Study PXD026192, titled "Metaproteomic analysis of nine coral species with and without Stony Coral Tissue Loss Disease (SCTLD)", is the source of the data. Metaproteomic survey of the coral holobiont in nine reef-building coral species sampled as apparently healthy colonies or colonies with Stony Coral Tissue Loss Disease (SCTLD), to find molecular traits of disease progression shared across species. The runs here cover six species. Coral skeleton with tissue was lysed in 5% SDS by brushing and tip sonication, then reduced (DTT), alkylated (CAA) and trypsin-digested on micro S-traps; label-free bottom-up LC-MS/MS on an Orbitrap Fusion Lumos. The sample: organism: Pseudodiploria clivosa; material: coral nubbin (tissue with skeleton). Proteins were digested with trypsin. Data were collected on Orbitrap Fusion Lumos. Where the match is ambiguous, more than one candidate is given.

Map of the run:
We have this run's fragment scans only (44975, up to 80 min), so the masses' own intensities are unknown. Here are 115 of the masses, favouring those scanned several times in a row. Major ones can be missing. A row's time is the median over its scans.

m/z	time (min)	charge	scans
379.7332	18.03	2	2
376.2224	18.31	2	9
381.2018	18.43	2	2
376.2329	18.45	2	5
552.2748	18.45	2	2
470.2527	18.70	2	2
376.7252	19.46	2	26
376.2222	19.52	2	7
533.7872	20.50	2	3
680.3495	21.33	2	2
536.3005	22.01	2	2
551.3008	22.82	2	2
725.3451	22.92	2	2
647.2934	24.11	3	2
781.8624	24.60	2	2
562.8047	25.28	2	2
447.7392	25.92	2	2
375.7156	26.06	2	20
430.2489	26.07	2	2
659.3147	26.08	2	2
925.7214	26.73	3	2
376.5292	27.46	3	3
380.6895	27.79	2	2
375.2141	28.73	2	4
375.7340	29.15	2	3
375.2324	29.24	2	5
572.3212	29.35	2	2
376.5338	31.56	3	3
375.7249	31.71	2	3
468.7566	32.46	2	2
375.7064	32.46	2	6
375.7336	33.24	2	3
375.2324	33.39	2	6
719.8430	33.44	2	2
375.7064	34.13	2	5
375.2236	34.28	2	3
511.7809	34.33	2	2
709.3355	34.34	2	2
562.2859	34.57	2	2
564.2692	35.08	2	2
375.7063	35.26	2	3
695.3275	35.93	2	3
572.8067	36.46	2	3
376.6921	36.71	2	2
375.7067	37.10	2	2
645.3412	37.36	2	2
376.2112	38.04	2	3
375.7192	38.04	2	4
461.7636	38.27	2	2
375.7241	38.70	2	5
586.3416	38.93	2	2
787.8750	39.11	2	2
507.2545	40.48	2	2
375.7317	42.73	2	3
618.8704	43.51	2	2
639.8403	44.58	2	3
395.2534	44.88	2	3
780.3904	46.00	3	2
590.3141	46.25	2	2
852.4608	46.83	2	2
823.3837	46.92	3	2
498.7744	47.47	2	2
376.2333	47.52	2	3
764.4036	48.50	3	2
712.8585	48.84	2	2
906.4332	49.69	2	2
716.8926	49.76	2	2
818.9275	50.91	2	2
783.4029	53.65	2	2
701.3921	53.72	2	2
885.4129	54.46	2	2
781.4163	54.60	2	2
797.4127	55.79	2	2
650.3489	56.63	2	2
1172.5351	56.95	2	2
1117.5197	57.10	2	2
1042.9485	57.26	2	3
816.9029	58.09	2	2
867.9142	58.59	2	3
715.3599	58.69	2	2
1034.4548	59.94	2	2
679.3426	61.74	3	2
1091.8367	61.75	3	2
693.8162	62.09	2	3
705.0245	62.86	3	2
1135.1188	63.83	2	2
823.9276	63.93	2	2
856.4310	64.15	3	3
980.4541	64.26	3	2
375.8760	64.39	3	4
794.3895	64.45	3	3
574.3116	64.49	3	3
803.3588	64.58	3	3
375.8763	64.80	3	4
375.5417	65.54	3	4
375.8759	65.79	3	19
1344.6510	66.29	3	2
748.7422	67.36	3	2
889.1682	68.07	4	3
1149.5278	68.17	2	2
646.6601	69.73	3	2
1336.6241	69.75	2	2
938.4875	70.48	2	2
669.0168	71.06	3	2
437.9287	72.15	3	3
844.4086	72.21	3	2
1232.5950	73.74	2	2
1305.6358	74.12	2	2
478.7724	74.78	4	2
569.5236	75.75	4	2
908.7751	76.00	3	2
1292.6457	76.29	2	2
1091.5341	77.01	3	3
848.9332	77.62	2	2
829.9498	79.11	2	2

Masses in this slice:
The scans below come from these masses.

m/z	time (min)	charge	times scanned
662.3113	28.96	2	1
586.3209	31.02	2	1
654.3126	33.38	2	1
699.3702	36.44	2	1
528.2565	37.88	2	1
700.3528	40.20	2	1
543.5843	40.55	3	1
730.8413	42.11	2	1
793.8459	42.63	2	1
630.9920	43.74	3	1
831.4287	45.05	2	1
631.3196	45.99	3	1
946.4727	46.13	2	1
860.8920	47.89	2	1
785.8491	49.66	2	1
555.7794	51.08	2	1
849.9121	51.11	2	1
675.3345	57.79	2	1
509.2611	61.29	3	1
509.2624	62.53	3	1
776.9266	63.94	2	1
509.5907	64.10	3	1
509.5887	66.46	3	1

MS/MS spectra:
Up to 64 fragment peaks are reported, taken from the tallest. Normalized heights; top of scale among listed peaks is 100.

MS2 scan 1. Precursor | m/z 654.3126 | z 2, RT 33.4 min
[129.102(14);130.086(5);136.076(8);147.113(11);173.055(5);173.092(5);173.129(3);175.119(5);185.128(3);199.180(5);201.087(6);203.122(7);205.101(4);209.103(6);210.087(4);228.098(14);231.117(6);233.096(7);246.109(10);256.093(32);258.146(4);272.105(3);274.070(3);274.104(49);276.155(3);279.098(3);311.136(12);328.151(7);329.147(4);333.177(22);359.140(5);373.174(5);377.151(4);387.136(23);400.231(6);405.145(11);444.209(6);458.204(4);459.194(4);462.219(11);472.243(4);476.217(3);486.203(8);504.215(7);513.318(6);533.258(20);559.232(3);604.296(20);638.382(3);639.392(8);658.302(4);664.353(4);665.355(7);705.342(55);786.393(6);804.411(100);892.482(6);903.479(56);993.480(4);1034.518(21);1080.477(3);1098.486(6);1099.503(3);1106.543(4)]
Assigned peaks:
mz,ion
129.102,y(1)-H2O
130.086,y(1)-NH3
147.113,y(1)
173.055,b(2)
173.092,int TA
201.087,int AE
203.122,int MV-CO
205.101,int TM-CO
231.117,int MV
233.096,int TM
246.109,a(3)
256.093,b(3)-H2O
258.146,y(2)-H2O
274.104,b(3)
276.155,y(2)
329.147,int AAEG
333.177,y(3)
373.174,int TAAE
377.151,a(4)
387.136,b(4)-H2O
405.145,b(4)
444.209,y(4)-H2O
462.219,y(4)
476.217,a(5)
486.203,b(5)-H2O
504.215,b(5)
533.258,y(5)
604.296,y(6)
705.342,y(7)
786.393,y(8)-H2O
804.411,y(8)
903.479,y(9)
1034.518,y(10)
Peptide candidates:
- DGTMVVTAAEGEK (0.99)

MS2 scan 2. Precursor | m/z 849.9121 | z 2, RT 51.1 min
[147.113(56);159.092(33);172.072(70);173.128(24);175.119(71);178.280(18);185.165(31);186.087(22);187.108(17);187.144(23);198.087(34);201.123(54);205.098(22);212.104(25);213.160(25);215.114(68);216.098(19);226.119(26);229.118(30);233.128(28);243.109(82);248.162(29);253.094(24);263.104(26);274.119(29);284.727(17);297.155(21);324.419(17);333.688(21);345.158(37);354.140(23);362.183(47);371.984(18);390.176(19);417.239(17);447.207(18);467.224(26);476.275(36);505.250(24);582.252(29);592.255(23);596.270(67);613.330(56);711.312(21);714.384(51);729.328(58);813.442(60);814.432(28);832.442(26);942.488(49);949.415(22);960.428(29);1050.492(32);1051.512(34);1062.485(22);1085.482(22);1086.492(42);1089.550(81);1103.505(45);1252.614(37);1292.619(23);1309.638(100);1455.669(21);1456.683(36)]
Assigned peaks:
mz,ion
147.113,y(1)
172.072,b(3)
186.087,int GGA
215.114,a(4)
243.109,b(4)
248.162,y(2)
354.140,int THD
362.183,a(5)
390.176,b(5)
447.207,b(6)
467.224,int EVTH
476.275,y(4)
592.255,b(7)-H2O
613.330,y(5)
714.384,y(6)
813.442,y(7)
942.488,y(8)
1086.492,b(11)
1089.550,y(9)
1252.614,y(10)
1292.619,y(11)-NH3
1309.638,y(11)
1456.683,y(12)
Peptide candidates:
- GGGAFGYFEVTHDITK (0.99)

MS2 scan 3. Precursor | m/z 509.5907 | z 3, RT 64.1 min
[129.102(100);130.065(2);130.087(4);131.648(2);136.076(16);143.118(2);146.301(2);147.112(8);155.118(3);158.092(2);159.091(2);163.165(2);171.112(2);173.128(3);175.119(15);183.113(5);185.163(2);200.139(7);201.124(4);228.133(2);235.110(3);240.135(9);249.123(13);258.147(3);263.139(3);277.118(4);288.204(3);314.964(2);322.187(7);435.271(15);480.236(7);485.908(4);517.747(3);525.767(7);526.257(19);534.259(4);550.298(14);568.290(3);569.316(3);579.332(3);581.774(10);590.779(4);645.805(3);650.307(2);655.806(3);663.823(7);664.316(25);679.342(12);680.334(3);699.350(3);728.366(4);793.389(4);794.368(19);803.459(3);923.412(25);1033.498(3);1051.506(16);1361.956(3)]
Assigned peaks:
mz,ion
158.092,y(1)-NH3
175.119,y(1)
183.113,b(2)-NH3
200.139,b(2)
240.135,int EK-H2O
249.123,int FE-CO
258.147,int EK
277.118,int FE
322.187,y(2)
435.271,y(3)
485.908,y(11)+++
517.747,y(8)-NH3++
526.257,y(8)++
534.259,int FEKE
550.298,y(4)
581.774,y(9)-H2O++
590.779,y(9)++
655.806,y(10)-NH3++
664.316,y(10)++
679.342,y(5)
728.366,y(11)++
794.368,y(6)
923.412,y(7)
1033.498,y(8)-H2O
1051.506,y(8)
Peptide candidates:
- AKFEKEN[+0.9840]EDLFR (0.98)

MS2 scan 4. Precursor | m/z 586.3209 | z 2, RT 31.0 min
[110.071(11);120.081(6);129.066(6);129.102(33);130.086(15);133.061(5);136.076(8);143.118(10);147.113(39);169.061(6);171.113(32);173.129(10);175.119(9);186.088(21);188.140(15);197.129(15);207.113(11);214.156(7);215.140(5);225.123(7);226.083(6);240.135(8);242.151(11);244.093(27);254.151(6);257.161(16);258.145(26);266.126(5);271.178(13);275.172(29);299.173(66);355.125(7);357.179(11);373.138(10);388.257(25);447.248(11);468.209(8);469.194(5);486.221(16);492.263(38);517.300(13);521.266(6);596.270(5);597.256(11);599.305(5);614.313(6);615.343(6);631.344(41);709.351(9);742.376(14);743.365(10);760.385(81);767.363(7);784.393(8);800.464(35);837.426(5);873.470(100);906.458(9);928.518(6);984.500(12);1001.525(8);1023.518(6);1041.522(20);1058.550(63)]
Assigned peaks:
mz,ion
129.102,y(1)-H2O
130.086,y(1)-NH3
143.118,a(2)
147.113,y(1)
171.113,b(2)
186.088,int GQ
214.156,int QL-CO
226.083,int EN-H2O
242.151,int QL
244.093,int EN
257.161,y(2)-H2O
258.145,y(2)-NH3
271.178,a(3)
275.172,y(2)
299.173,b(3)
355.125,int ENE-H2O
357.179,int LEN
373.138,int ENE
388.257,y(3)
486.221,int LENE
492.263,y(8)-H2O++
517.300,y(4)
521.266,y(9)-NH3++
614.313,y(5)-NH3
631.344,y(5)
742.376,y(6)-H2O
743.365,y(6)-NH3
760.385,y(6)
767.363,b(7)-NH3
784.393,b(7)
873.470,y(7)
984.500,y(8)-NH3
1001.525,y(8)
1041.522,y(9)-NH3
1058.550,y(9)
Peptide candidates:
- LGQLENEIQK (0.99)

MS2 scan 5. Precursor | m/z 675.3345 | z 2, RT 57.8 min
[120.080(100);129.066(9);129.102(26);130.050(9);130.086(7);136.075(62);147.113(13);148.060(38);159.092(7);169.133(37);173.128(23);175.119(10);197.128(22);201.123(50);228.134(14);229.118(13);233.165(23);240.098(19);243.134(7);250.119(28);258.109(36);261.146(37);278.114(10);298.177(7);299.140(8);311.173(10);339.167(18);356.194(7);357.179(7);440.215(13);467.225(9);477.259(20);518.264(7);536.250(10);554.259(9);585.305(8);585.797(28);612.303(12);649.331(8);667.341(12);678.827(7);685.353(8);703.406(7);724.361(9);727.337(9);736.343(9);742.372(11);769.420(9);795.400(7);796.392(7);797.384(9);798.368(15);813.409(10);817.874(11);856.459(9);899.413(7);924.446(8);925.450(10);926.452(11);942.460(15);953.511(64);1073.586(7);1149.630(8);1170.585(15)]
Assigned peaks:
mz,ion
120.080,F immonium
130.050,y(1)-H2O
148.060,y(1)
240.098,b(2)-H2O
243.134,y(2)-H2O
258.109,b(2)
261.146,y(2)
339.167,b(3)-H2O
356.194,int QVQ
357.179,b(3)
467.225,b(4)-H2O
554.259,b(5)-H2O
667.341,b(6)-H2O
685.353,b(6)
724.361,b(7)-H2O
742.372,b(7)
795.400,b(8)-H2O
796.392,b(8)-NH3
813.409,b(8)
924.446,b(9)-H2O
942.460,b(9)
Peptide candidates:
- EQVQSLGAEFLE (0.99)

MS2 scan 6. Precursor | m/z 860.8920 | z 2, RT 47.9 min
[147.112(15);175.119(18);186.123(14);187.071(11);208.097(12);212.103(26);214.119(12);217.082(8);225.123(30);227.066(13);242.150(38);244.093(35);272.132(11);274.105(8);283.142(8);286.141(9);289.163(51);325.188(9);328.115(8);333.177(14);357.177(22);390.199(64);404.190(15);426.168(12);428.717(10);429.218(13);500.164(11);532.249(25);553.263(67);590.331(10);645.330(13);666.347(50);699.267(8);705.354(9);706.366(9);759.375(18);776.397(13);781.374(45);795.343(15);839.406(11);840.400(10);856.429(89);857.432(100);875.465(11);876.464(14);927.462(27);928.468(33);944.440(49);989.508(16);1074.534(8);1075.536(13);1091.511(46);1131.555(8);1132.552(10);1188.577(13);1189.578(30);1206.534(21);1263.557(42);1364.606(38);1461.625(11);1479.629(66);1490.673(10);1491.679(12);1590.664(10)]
Assigned peaks:
mz,ion
147.112,y(1)
187.071,int GE
217.082,int N[+0.9840]T
225.123,b(2)-NH3
242.150,b(2)
244.093,int QN[+0.9840]
274.105,int N[+0.9840]TG
333.177,y(3)
357.177,b(3)
390.199,y(4)
426.168,int DFY
553.263,y(5)
666.347,y(6)
781.374,y(7)
795.343,y(14)-H2O++
944.440,y(8)
1091.511,y(9)
1206.534,y(10)
1263.557,y(11)
1364.606,y(12)
1461.625,y(13)-H2O
1479.629,y(13)
1590.664,y(14)-NH3
Peptide candidates:
- IQN[+0.9840]TGDFYDLYGGEK (0.99)

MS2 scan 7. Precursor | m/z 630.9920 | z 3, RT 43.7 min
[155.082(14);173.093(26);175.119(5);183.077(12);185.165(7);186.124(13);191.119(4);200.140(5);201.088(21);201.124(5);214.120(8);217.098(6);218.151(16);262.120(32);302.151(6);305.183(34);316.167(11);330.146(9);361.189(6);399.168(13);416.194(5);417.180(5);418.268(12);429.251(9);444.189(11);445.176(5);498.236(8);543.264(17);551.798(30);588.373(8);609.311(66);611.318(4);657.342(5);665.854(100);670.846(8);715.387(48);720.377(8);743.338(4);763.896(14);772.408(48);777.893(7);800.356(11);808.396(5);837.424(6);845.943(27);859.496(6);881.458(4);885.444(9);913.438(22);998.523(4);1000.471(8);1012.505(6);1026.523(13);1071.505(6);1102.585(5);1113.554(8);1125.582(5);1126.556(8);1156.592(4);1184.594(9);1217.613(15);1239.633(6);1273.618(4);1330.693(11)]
Assigned peaks:
mz,ion
173.093,a(2)
183.077,b(2)-H2O
186.124,int NV-CO
200.140,y(2)-H2O
201.088,b(2)
201.124,y(2)-NH3
214.120,int NV
218.151,y(2)
262.120,int FN
305.183,y(3)
330.146,b(3)-H2O
361.189,int FNV
418.268,y(4)
444.189,b(4)-H2O
445.176,b(4)-NH3
551.798,y(10)++
588.373,y(6)
609.311,y(11)++
657.342,y(12)-NH3++
665.854,y(12)++
715.387,y(13)++
763.896,y(14)-NH3++
772.408,y(14)++
845.943,y(15)++
859.496,y(8)
881.458,y(16)++
1102.585,y(10)
1217.613,y(11)
1330.693,y(12)
Peptide candidates:
- EAFNVIDQDRDGIISAK (0.99)

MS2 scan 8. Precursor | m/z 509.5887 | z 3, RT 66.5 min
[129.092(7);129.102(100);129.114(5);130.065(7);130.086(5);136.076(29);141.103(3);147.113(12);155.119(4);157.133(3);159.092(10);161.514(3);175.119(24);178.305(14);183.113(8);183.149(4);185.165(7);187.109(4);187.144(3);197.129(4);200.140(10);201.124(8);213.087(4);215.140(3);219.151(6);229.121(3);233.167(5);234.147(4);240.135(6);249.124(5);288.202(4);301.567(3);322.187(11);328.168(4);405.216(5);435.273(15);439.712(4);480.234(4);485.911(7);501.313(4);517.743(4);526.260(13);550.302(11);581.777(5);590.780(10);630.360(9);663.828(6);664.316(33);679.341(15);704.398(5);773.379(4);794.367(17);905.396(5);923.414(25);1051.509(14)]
Same precursor as scan 3, but 2 min later. The peaks in common include scan 3's y(5), y(6), y(7), y(8), y(8)++, y(9)++, y(10)++ and y(11)+++.
Assigned peaks:
mz,ion
129.114,R immonium
175.119,y(1)
183.113,b(2)-NH3
200.140,b(2)
201.124,int DL-CO
229.121,int DL
322.187,y(2)
405.216,int KFE
435.273,y(3)
480.234,b(8)-H2O++
485.911,y(11)+++
517.743,y(8)-NH3++
526.260,y(8)++
550.302,y(4)
581.777,y(9)-H2O++
590.780,y(9)++
664.316,y(10)++
679.341,y(5)
794.367,y(6)
905.396,y(7)-H2O
923.414,y(7)
1051.509,y(8)
Peptide candidates:
- AKFEKEN[+0.9840]EDLFR (0.99)

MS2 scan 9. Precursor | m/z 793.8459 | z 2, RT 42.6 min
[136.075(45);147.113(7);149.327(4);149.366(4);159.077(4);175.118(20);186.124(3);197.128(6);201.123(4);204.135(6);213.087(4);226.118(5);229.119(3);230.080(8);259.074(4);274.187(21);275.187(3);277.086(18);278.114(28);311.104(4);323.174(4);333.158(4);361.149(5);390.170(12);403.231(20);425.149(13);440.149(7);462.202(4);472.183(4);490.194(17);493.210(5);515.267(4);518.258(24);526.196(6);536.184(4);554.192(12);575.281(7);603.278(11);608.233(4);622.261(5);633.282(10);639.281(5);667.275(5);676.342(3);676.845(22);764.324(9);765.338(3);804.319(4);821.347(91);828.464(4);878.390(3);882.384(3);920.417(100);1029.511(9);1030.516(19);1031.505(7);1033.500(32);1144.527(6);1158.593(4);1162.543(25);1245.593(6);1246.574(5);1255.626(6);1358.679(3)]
Assigned peaks:
mz,ion
136.075,Y immonium
175.118,y(1)
201.123,int EV-CO
229.119,int EV
259.074,int M[+15.9949]E-H2O
274.187,y(2)
277.086,int M[+15.9949]E
278.114,b(3)
311.104,int YM[+15.9949]
361.149,b(4)-CH4SO
390.170,int M[+15.9949]EI
403.231,y(3)
425.149,b(4)
440.149,int YM[+15.9949]E
490.194,b(5)-CH4SO
518.258,y(4)
526.196,a(5)
536.184,b(5)-H2O
554.192,b(5)
603.278,b(6)-CH4SO
633.282,y(5)
639.281,a(6)
667.275,b(6)
764.324,y(6)
765.338,y(13)++
804.319,y(7)-NH3
821.347,y(7)
920.417,y(8)
1033.500,y(9)
1144.527,y(10)-H2O
1162.543,y(10)
Peptide candidates:
- GGYM[+15.9949]EIVGMDDEVR (0.99)

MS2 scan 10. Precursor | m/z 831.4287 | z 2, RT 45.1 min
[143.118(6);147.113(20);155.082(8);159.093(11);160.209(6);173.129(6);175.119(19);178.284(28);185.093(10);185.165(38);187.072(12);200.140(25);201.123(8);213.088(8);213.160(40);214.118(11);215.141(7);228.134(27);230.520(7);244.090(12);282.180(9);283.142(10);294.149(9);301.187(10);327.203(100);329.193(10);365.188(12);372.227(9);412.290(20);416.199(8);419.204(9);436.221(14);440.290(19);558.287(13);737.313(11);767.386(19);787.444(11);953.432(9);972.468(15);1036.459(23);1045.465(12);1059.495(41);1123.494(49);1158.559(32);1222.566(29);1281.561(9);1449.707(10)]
Assigned peaks:
mz,ion
147.113,y(1)
185.165,a(2)
187.072,int GE
200.140,int NI-CO
213.160,b(2)
214.118,int VN
228.134,int NI
294.149,y(2)
301.187,y(3)-CH4SO
327.203,b(3)
365.188,y(3)
372.227,y(4)-CH4SO
412.290,a(4)
419.204,y(4)-NH3
436.221,y(4)
440.290,b(4)
558.287,y(6)-CH4SO
737.313,y(7)
972.468,y(10)-CH4SO
1036.459,y(10)
1059.495,y(11)-CH4SO
1123.494,y(11)
1158.559,y(12)-CH4SO
1222.566,y(12)
1449.707,y(14)
Peptide candidates:
- IVNIVSGELN[+0.9840]N[+0.9840]AAAM[+15.9949]K (0.95)

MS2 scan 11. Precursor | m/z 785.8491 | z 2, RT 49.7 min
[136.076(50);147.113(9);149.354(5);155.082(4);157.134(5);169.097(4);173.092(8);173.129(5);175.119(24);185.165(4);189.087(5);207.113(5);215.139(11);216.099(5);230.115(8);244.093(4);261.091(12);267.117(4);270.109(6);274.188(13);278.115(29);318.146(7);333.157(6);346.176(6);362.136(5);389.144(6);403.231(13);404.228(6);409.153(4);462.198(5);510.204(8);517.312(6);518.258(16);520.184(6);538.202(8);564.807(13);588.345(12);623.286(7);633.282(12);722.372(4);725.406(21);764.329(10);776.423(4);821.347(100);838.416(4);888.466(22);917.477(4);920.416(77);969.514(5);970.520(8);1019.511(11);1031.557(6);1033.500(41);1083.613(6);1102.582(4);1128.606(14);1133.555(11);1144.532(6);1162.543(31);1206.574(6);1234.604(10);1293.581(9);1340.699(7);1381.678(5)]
Against scan 9, this peptide measures about 15.99 Da lighter. Recurring here: that scan's y(3), y(4), y(5), y(6), y(7), y(8), y(9) and y(10). Moved by the same mass: that scan's b(4) to 409.153, b(5) to 538.202.
Assigned peaks:
mz,ion
136.076,Y immonium
175.119,y(1)
261.091,int ME
274.188,y(2)
278.115,b(3)
403.231,y(3)
409.153,b(4)
510.204,a(5)
518.258,y(4)
520.184,b(5)-H2O
538.202,b(5)
633.282,y(5)
764.329,y(6)
821.347,y(7)
920.416,y(8)
1033.500,y(9)
1144.532,y(10)-H2O
1162.543,y(10)
1293.581,y(11)
Peptide candidates:
- GGYMEIVGMDDEVR (0.99)

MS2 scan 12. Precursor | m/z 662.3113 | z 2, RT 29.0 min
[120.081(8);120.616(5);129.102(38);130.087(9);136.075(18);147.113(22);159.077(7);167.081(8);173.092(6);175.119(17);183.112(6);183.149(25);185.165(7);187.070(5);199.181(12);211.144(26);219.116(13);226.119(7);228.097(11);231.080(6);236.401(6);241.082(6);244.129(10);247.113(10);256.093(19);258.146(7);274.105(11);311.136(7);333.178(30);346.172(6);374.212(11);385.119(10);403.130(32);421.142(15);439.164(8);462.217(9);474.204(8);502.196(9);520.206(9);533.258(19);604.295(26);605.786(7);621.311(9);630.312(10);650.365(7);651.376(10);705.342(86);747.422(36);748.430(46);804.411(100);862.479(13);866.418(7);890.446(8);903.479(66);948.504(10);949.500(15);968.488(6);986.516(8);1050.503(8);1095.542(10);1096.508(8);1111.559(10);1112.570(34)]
Compared with scan 1, this peptide measures about 16.00 Da heavier. The peaks in common include that scan's y(1), y(3), y(4), y(5), y(6), y(7), y(8) and y(9). Shifted by that mass: that scan's b(4) to 421.142, b(5) to 520.206, y(10) to 1050.503.
Assigned peaks:
mz,ion
129.102,y(1)-H2O
130.087,y(1)-NH3
147.113,y(1)
159.077,int GT
173.092,int TA
187.070,int EG
219.116,int M[+15.9949]V-CO
226.119,int TAA-H2O
244.129,int TAA
247.113,int M[+15.9949]V
256.093,b(3)-H2O
258.146,y(2)-H2O
274.105,b(3)
333.178,y(3)
403.130,b(4)-H2O
421.142,b(4)
462.217,y(4)
502.196,b(5)-H2O
520.206,b(5)
533.258,y(5)
604.295,y(6)
630.312,precursor-CH4SO++
705.342,y(7)
804.411,y(8)
903.479,y(9)
986.516,y(10)-CH4SO
1050.503,y(10)
Peptide candidates:
- DGTM[+15.9949]VVTAAEGEK (0.99)

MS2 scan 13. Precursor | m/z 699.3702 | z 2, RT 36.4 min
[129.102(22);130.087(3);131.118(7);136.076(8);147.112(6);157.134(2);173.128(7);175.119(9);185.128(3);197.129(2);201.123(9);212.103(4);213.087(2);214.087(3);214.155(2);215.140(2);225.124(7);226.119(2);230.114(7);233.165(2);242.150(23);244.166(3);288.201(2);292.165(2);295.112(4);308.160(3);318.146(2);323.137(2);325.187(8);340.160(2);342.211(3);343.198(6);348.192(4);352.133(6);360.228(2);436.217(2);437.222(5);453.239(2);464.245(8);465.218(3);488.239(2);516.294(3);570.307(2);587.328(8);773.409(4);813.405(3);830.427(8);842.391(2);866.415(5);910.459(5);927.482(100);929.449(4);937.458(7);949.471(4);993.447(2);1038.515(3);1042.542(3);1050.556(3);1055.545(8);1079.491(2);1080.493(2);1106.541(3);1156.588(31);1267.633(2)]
Assigned peaks:
mz,ion
175.119,y(1)
212.103,int QT-H2O
214.155,a(2)
225.124,b(2)-NH3
226.119,int QP
230.114,int QT
242.150,b(2)
288.201,y(2)
325.187,b(3)-H2O
343.198,b(3)
464.245,y(8)++
516.294,y(4)
570.307,y(5)-NH3
587.328,y(5)
773.409,y(6)
813.405,y(7)-NH3
830.427,y(7)
910.459,y(8)-NH3
927.482,y(8)
1038.515,y(9)-NH3
1055.545,y(9)
1156.588,y(10)
1267.633,y(11)-NH3
Peptide candidates:
- IQTQPGWANNLR (0.99)

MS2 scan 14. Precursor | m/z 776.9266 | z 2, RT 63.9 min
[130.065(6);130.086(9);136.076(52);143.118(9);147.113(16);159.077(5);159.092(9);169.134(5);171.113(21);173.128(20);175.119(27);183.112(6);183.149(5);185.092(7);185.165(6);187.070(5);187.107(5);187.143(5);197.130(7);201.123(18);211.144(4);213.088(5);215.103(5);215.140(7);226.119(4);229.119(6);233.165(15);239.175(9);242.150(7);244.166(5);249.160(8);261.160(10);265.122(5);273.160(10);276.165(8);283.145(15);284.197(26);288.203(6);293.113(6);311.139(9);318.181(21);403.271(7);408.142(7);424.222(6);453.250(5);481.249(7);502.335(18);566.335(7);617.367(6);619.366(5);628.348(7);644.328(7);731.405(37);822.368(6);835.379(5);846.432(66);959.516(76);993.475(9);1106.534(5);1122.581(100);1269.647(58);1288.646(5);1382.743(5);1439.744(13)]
Assigned peaks:
mz,ion
136.076,Y immonium
143.118,a(2)
171.113,b(2)
175.119,y(1)
187.143,int IT-CO
197.130,int IT-H2O
201.123,int LD-CO
215.140,int IT
229.119,int LD
233.165,int LF-CO
261.160,int LF
276.165,y(2)
283.145,int FY-CO
284.197,b(3)
311.139,int FY
318.181,int GLF
424.222,int LFY
502.335,y(4)
617.367,y(5)
731.405,y(6)
846.432,y(7)
959.516,y(8)
1122.581,y(9)
1269.647,y(10)
1382.743,y(11)
1439.744,y(12)
Peptide candidates:
- IGLFYLDNDLITR (0.99)

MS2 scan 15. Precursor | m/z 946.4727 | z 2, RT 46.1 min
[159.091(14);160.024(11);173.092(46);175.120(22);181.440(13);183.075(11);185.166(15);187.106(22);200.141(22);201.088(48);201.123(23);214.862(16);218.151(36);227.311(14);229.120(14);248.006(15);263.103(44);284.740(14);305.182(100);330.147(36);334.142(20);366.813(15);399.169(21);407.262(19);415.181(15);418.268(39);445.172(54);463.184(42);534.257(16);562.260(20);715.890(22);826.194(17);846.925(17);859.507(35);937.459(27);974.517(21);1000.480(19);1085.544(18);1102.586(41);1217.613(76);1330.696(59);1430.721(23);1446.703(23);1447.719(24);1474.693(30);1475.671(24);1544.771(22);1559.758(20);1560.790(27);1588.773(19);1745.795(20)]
Against scan 7, the neutral mass is about 0.98 Da heavier. Shared peaks include that scan's b(2), y(2), y(3), y(4), y(8), y(10), y(11) and y(12).
Assigned peaks:
mz,ion
173.092,a(2)
183.075,b(2)-H2O
200.141,y(2)-H2O
201.088,b(2)
201.123,y(2)-NH3
218.151,y(2)
229.120,int ID
263.103,int FN[+0.9840]
305.182,y(3)
330.147,b(3)-H2O
334.142,int AFN[+0.9840]
418.268,y(4)
445.172,b(4)-H2O
463.184,b(4)
534.257,a(5)
562.260,b(5)
859.507,y(8)
937.459,precursor-H2O++
974.517,y(9)
1102.586,y(10)
1217.613,y(11)
1330.696,y(12)
1474.693,b(13)
Peptide candidates:
- EAFN[+0.9840]VIDQDRDGIISAK (0.99)

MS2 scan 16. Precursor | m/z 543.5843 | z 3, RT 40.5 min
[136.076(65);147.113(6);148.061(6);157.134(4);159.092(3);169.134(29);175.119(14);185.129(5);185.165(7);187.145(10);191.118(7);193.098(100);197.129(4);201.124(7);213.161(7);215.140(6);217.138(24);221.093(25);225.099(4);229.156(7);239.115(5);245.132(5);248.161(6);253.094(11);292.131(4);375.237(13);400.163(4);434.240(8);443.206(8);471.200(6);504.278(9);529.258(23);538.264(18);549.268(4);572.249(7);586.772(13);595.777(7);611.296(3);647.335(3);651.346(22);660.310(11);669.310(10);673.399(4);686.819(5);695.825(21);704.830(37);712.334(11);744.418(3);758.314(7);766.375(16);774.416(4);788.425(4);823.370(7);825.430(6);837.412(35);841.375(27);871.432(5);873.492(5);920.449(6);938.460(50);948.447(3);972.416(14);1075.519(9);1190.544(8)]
Assigned peaks:
mz,ion
136.076,Y immonium
175.119,y(1)
193.098,a(2)
201.124,int TV
221.093,b(2)
225.099,int N[+0.9840]H-CO
239.115,int HT
253.094,int N[+0.9840]H
292.131,b(3)
375.237,y(3)
400.163,int FN[+0.9840]H
471.200,int AFN[+0.9840]H
504.278,y(4)
529.258,y(9)-H2O++
538.264,y(9)++
586.772,y(10)-H2O++
595.777,y(10)++
651.346,y(5)
660.310,y(11)-H2O++
669.310,y(11)++
695.825,y(12)-H2O++
704.830,y(12)++
766.375,y(6)
837.412,y(7)
920.449,y(8)-H2O
938.460,y(8)
1075.519,y(9)
1190.544,y(10)
Peptide candidates:
- GYAFN[+0.9840]HTADFETVR (0.99)

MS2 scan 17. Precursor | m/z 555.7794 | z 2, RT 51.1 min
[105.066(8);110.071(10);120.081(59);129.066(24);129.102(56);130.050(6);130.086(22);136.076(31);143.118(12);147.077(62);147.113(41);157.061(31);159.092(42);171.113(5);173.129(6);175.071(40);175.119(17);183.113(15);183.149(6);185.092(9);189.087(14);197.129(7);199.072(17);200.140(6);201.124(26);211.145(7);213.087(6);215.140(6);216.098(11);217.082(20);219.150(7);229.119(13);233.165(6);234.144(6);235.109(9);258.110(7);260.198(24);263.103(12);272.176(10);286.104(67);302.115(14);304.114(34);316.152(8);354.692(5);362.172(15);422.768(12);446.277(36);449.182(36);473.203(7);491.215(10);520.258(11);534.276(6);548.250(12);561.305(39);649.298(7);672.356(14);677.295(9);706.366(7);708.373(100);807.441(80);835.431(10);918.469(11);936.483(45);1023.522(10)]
Assigned peaks:
mz,ion
120.081,F immonium
129.102,y(1)-H2O
130.086,y(1)-NH3
147.077,a(2)
147.113,y(1)
157.061,b(2)-H2O
159.092,W immonium
175.071,b(2)
189.087,int SE-CO
199.072,int SE-H2O
201.124,int EV-CO
217.082,int SE
229.119,int EV
235.109,int FN[+0.9840]-CO
260.198,y(2)
263.103,int FN[+0.9840]
286.104,b(3)-H2O
302.115,int N[+0.9840]W
304.114,b(3)
316.152,int SEV
354.692,y(5)++
362.172,int VFN[+0.9840]
446.277,y(3)
449.182,int FN[+0.9840]W
491.215,int EVFN[+0.9840]
548.250,int VFN[+0.9840]W
561.305,y(4)
708.373,y(5)
807.441,y(6)
918.469,y(7)-H2O
936.483,y(7)
1023.522,y(8)
Peptide candidates:
- SSEVFN[+0.9840]WIK (0.99)

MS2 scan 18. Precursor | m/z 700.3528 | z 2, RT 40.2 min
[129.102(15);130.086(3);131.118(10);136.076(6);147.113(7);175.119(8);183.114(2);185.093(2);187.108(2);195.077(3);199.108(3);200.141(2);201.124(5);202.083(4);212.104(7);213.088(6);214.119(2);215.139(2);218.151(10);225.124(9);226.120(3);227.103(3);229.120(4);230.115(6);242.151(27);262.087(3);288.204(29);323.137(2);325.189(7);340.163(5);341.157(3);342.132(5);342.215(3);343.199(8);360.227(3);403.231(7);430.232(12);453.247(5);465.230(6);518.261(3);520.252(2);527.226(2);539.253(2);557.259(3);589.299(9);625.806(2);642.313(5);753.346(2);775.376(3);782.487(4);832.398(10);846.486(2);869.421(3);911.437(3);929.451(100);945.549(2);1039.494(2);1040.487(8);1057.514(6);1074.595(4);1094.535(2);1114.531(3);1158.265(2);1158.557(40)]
Against scan 13, this peptide measures about 1.97 Da heavier. Shared peaks include that scan's b(2), b(3), y(1) and y(2). Shifted by that mass: that scan's y(4) to 518.261, y(5) to 589.299, y(6) to 775.376, y(7) to 832.398, y(8) to 929.451.
Assigned peaks:
mz,ion
175.119,y(1)
201.124,int N[+0.9840]L-CO
212.104,int QT-H2O
225.124,b(2)-NH3
226.120,int QP
229.120,int N[+0.9840]L
230.115,int QT
242.151,b(2)
288.204,y(2)
325.189,b(3)-H2O
343.199,b(3)
403.231,y(3)
453.247,b(4)-H2O
465.230,y(8)++
518.261,y(4)
527.226,int PGWAN[+0.9840]
589.299,y(5)
775.376,y(6)
832.398,y(7)
929.451,y(8)
1040.487,y(9)-NH3
1057.514,y(9)
1158.557,y(10)
Peptide candidates:
- IQTQPGWAN[+0.9840]N[+0.9840]LR (0.99)

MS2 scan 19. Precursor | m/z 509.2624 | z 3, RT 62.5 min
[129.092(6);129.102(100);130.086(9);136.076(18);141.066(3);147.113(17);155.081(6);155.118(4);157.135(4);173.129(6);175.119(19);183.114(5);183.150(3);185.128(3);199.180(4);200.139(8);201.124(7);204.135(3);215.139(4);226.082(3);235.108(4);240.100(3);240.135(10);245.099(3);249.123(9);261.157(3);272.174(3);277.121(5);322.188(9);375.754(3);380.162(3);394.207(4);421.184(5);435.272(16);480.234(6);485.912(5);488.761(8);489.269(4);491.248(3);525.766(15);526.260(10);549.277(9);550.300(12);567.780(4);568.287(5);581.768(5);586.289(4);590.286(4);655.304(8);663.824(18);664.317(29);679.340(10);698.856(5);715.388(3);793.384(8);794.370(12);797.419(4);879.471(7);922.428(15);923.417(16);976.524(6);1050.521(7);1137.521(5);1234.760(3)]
Compared with scan 8, the neutral mass is about 0.98 Da lighter. Recurring here: scan 8's b(2), y(1), y(2), y(3), y(4) and y(5). Shifted by that mass, divided by the ion's charge: scan 8's y(6) to 793.384, y(7) to 922.428, y(8) to 1050.521, y(8)++ to 525.766, y(9)++ to 590.286.
Assigned peaks:
mz,ion
175.119,y(1)
183.114,b(2)-NH3
200.139,b(2)
322.188,y(2)
435.272,y(3)
525.766,y(8)++
550.300,y(4)
581.768,y(9)-NH3++
590.286,y(9)++
655.304,y(10)-NH3++
663.824,y(10)++
679.340,y(5)
793.384,y(6)
922.428,y(7)
1050.521,y(8)
Peptide candidates:
- AKFEKENEDLFR (0.99)

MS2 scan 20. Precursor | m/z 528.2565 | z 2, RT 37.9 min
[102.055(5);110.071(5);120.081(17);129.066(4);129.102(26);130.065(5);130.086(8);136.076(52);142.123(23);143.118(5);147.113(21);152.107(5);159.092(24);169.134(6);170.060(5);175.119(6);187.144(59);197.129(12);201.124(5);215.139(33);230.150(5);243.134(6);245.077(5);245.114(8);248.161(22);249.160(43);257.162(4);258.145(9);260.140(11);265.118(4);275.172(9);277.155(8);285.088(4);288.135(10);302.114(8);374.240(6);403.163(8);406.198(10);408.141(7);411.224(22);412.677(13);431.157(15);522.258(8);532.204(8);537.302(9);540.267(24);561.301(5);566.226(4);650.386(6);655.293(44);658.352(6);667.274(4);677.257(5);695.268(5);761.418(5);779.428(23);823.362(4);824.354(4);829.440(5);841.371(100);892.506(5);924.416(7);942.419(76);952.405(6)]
Assigned peaks:
mz,ion
102.055,E immonium
129.102,y(1)-H2O
130.086,y(1)-NH3
136.076,Y immonium
147.113,y(1)
159.092,W immonium
187.144,a(2)
197.129,b(2)-H2O
215.139,b(2)
230.150,y(2)-H2O
245.077,int DE
248.161,y(2)
260.140,int TW-CO
265.118,int YT
288.135,int TW
302.114,int WD
403.163,int TWD
408.141,int DEY
411.224,y(3)
412.677,y(6)-NH3++
431.157,int WDE
522.258,y(4)-H2O
532.204,int TWDE
540.267,y(4)
655.293,y(5)
823.362,y(6)-H2O
824.354,y(6)-NH3
841.371,y(6)
924.416,y(7)-H2O
942.419,y(7)
Peptide candidates:
- LTWDEYTK (0.99)

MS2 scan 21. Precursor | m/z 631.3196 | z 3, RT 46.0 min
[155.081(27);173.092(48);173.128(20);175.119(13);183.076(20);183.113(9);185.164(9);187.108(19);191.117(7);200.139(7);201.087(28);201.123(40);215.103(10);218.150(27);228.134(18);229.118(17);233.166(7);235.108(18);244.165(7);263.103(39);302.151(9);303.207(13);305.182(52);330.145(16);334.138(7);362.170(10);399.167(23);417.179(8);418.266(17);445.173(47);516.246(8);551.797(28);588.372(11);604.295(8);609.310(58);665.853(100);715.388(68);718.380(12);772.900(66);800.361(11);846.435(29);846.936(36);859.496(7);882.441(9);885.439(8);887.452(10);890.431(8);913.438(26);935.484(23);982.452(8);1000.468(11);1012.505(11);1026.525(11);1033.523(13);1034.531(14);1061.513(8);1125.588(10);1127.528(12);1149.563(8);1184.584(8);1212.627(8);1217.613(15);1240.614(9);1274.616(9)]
Same neutral mass as scan 15, in a different charge state and at about the same time. Shared peaks include scan 15's b(2), y(2), y(3), y(4), y(8) and y(11).
Assigned peaks:
mz,ion
173.092,a(2)
183.076,b(2)-H2O
187.108,int N[+0.9840]V-CO
200.139,y(2)-H2O
201.087,b(2)
201.123,y(2)-NH3
215.103,int N[+0.9840]V
218.150,y(2)
229.118,int ID
235.108,int FN[+0.9840]-CO
263.103,int FN[+0.9840]
305.182,y(3)
330.145,b(3)-H2O
334.138,int AFN[+0.9840]
362.170,int FN[+0.9840]V
418.266,y(4)
445.173,b(4)-H2O
551.797,y(10)++
588.372,y(6)
609.310,y(11)++
665.853,y(12)++
715.388,y(13)++
772.900,y(14)++
846.435,y(15)++
846.936,y(15)++ 13C
859.496,y(8)
1217.613,y(11)
Peptide candidates:
- EAFN[+0.9840]VIDQDRDGIISAK (0.99)

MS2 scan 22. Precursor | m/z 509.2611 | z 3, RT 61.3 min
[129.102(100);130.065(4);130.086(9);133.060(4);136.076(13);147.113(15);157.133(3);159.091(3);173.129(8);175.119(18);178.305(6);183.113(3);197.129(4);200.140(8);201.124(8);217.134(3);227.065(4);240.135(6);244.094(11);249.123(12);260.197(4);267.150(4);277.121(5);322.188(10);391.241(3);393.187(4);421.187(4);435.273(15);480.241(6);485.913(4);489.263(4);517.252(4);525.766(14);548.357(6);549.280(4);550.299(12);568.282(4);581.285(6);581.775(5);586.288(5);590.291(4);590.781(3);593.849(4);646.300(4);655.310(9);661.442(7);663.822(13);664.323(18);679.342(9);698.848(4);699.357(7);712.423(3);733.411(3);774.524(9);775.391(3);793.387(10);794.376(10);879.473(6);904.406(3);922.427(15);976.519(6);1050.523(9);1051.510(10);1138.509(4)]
The same precursor as scan 19. The peaks in common include that scan's y(4), y(5), y(6), y(7), y(8), y(8)++, y(9)++ and y(10)++.
Assigned peaks:
mz,ion
175.119,y(1)
183.113,b(2)-NH3
200.140,b(2)
322.188,y(2)
435.273,y(3)
517.252,y(8)-NH3++
525.766,y(8)++
550.299,y(4)
581.285,y(9)-H2O++
581.775,y(9)-NH3++
590.291,y(9)++
655.310,y(10)-NH3++
663.822,y(10)++
664.323,y(10)++ 13C
679.342,y(5)
793.387,y(6)
922.427,y(7)
1050.523,y(8)
Peptide candidates:
- AKFEKENEDLFR (0.99)

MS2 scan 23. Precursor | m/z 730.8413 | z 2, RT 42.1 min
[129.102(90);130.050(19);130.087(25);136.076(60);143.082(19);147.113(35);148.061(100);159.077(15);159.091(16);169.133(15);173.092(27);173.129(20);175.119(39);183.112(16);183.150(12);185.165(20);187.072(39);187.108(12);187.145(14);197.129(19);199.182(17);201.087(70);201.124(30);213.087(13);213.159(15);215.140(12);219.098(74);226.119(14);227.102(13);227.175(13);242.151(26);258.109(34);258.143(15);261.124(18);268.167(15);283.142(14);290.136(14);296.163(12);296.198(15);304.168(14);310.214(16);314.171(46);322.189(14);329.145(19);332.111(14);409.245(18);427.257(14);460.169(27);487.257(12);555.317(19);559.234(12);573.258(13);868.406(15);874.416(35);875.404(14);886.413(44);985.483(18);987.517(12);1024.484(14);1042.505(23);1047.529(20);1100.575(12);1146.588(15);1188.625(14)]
Assigned peaks:
mz,ion
130.050,y(1)-H2O
148.061,y(1)
173.092,a(2)
201.087,b(2)
219.098,y(2)
258.109,int GEA
290.136,y(3)
296.163,b(3)-H2O
314.171,b(3)
329.145,int GEAA
332.111,int SED
409.245,b(4)-H2O
427.257,b(4)
460.169,int QSED
555.317,b(5)
868.406,b(8)-H2O
886.413,b(8)
985.483,b(9)
1042.505,b(10)
Peptide candidates:
- EAIIQSEDVGEAAE (0.99)

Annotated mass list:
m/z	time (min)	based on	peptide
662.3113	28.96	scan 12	DGTM[+15.9949]VVTAAEGEK
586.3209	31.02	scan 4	LGQLENEIQK
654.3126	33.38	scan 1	DGTMVVTAAEGEK
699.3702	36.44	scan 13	IQTQPGWANNLR
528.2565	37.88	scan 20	LTWDEYTK
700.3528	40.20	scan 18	IQTQPGWAN[+0.9840]N[+0.9840]LR
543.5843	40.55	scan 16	GYAFN[+0.9840]HTADFETVR
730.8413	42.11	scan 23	EAIIQSEDVGEAAE
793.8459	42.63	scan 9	GGYM[+15.9949]EIVGMDDEVR
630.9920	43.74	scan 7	EAFNVIDQDRDGIISAK
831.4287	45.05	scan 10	IVNIVSGELN[+0.9840]N[+0.9840]AAAM[+15.9949]K
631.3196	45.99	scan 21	EAFN[+0.9840]VIDQDRDGIISAK
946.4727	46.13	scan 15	EAFN[+0.9840]VIDQDRDGIISAK
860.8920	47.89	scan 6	IQN[+0.9840]TGDFYDLYGGEK
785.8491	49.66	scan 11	GGYMEIVGMDDEVR
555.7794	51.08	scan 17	SSEVFN[+0.9840]WIK
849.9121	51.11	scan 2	GGGAFGYFEVTHDITK
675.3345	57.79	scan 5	EQVQSLGAEFLE
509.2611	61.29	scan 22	AKFEKENEDLFR
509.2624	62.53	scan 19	AKFEKENEDLFR
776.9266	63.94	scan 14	IGLFYLDNDLITR
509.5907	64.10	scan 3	AKFEKEN[+0.9840]EDLFR
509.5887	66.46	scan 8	AKFEKEN[+0.9840]EDLFR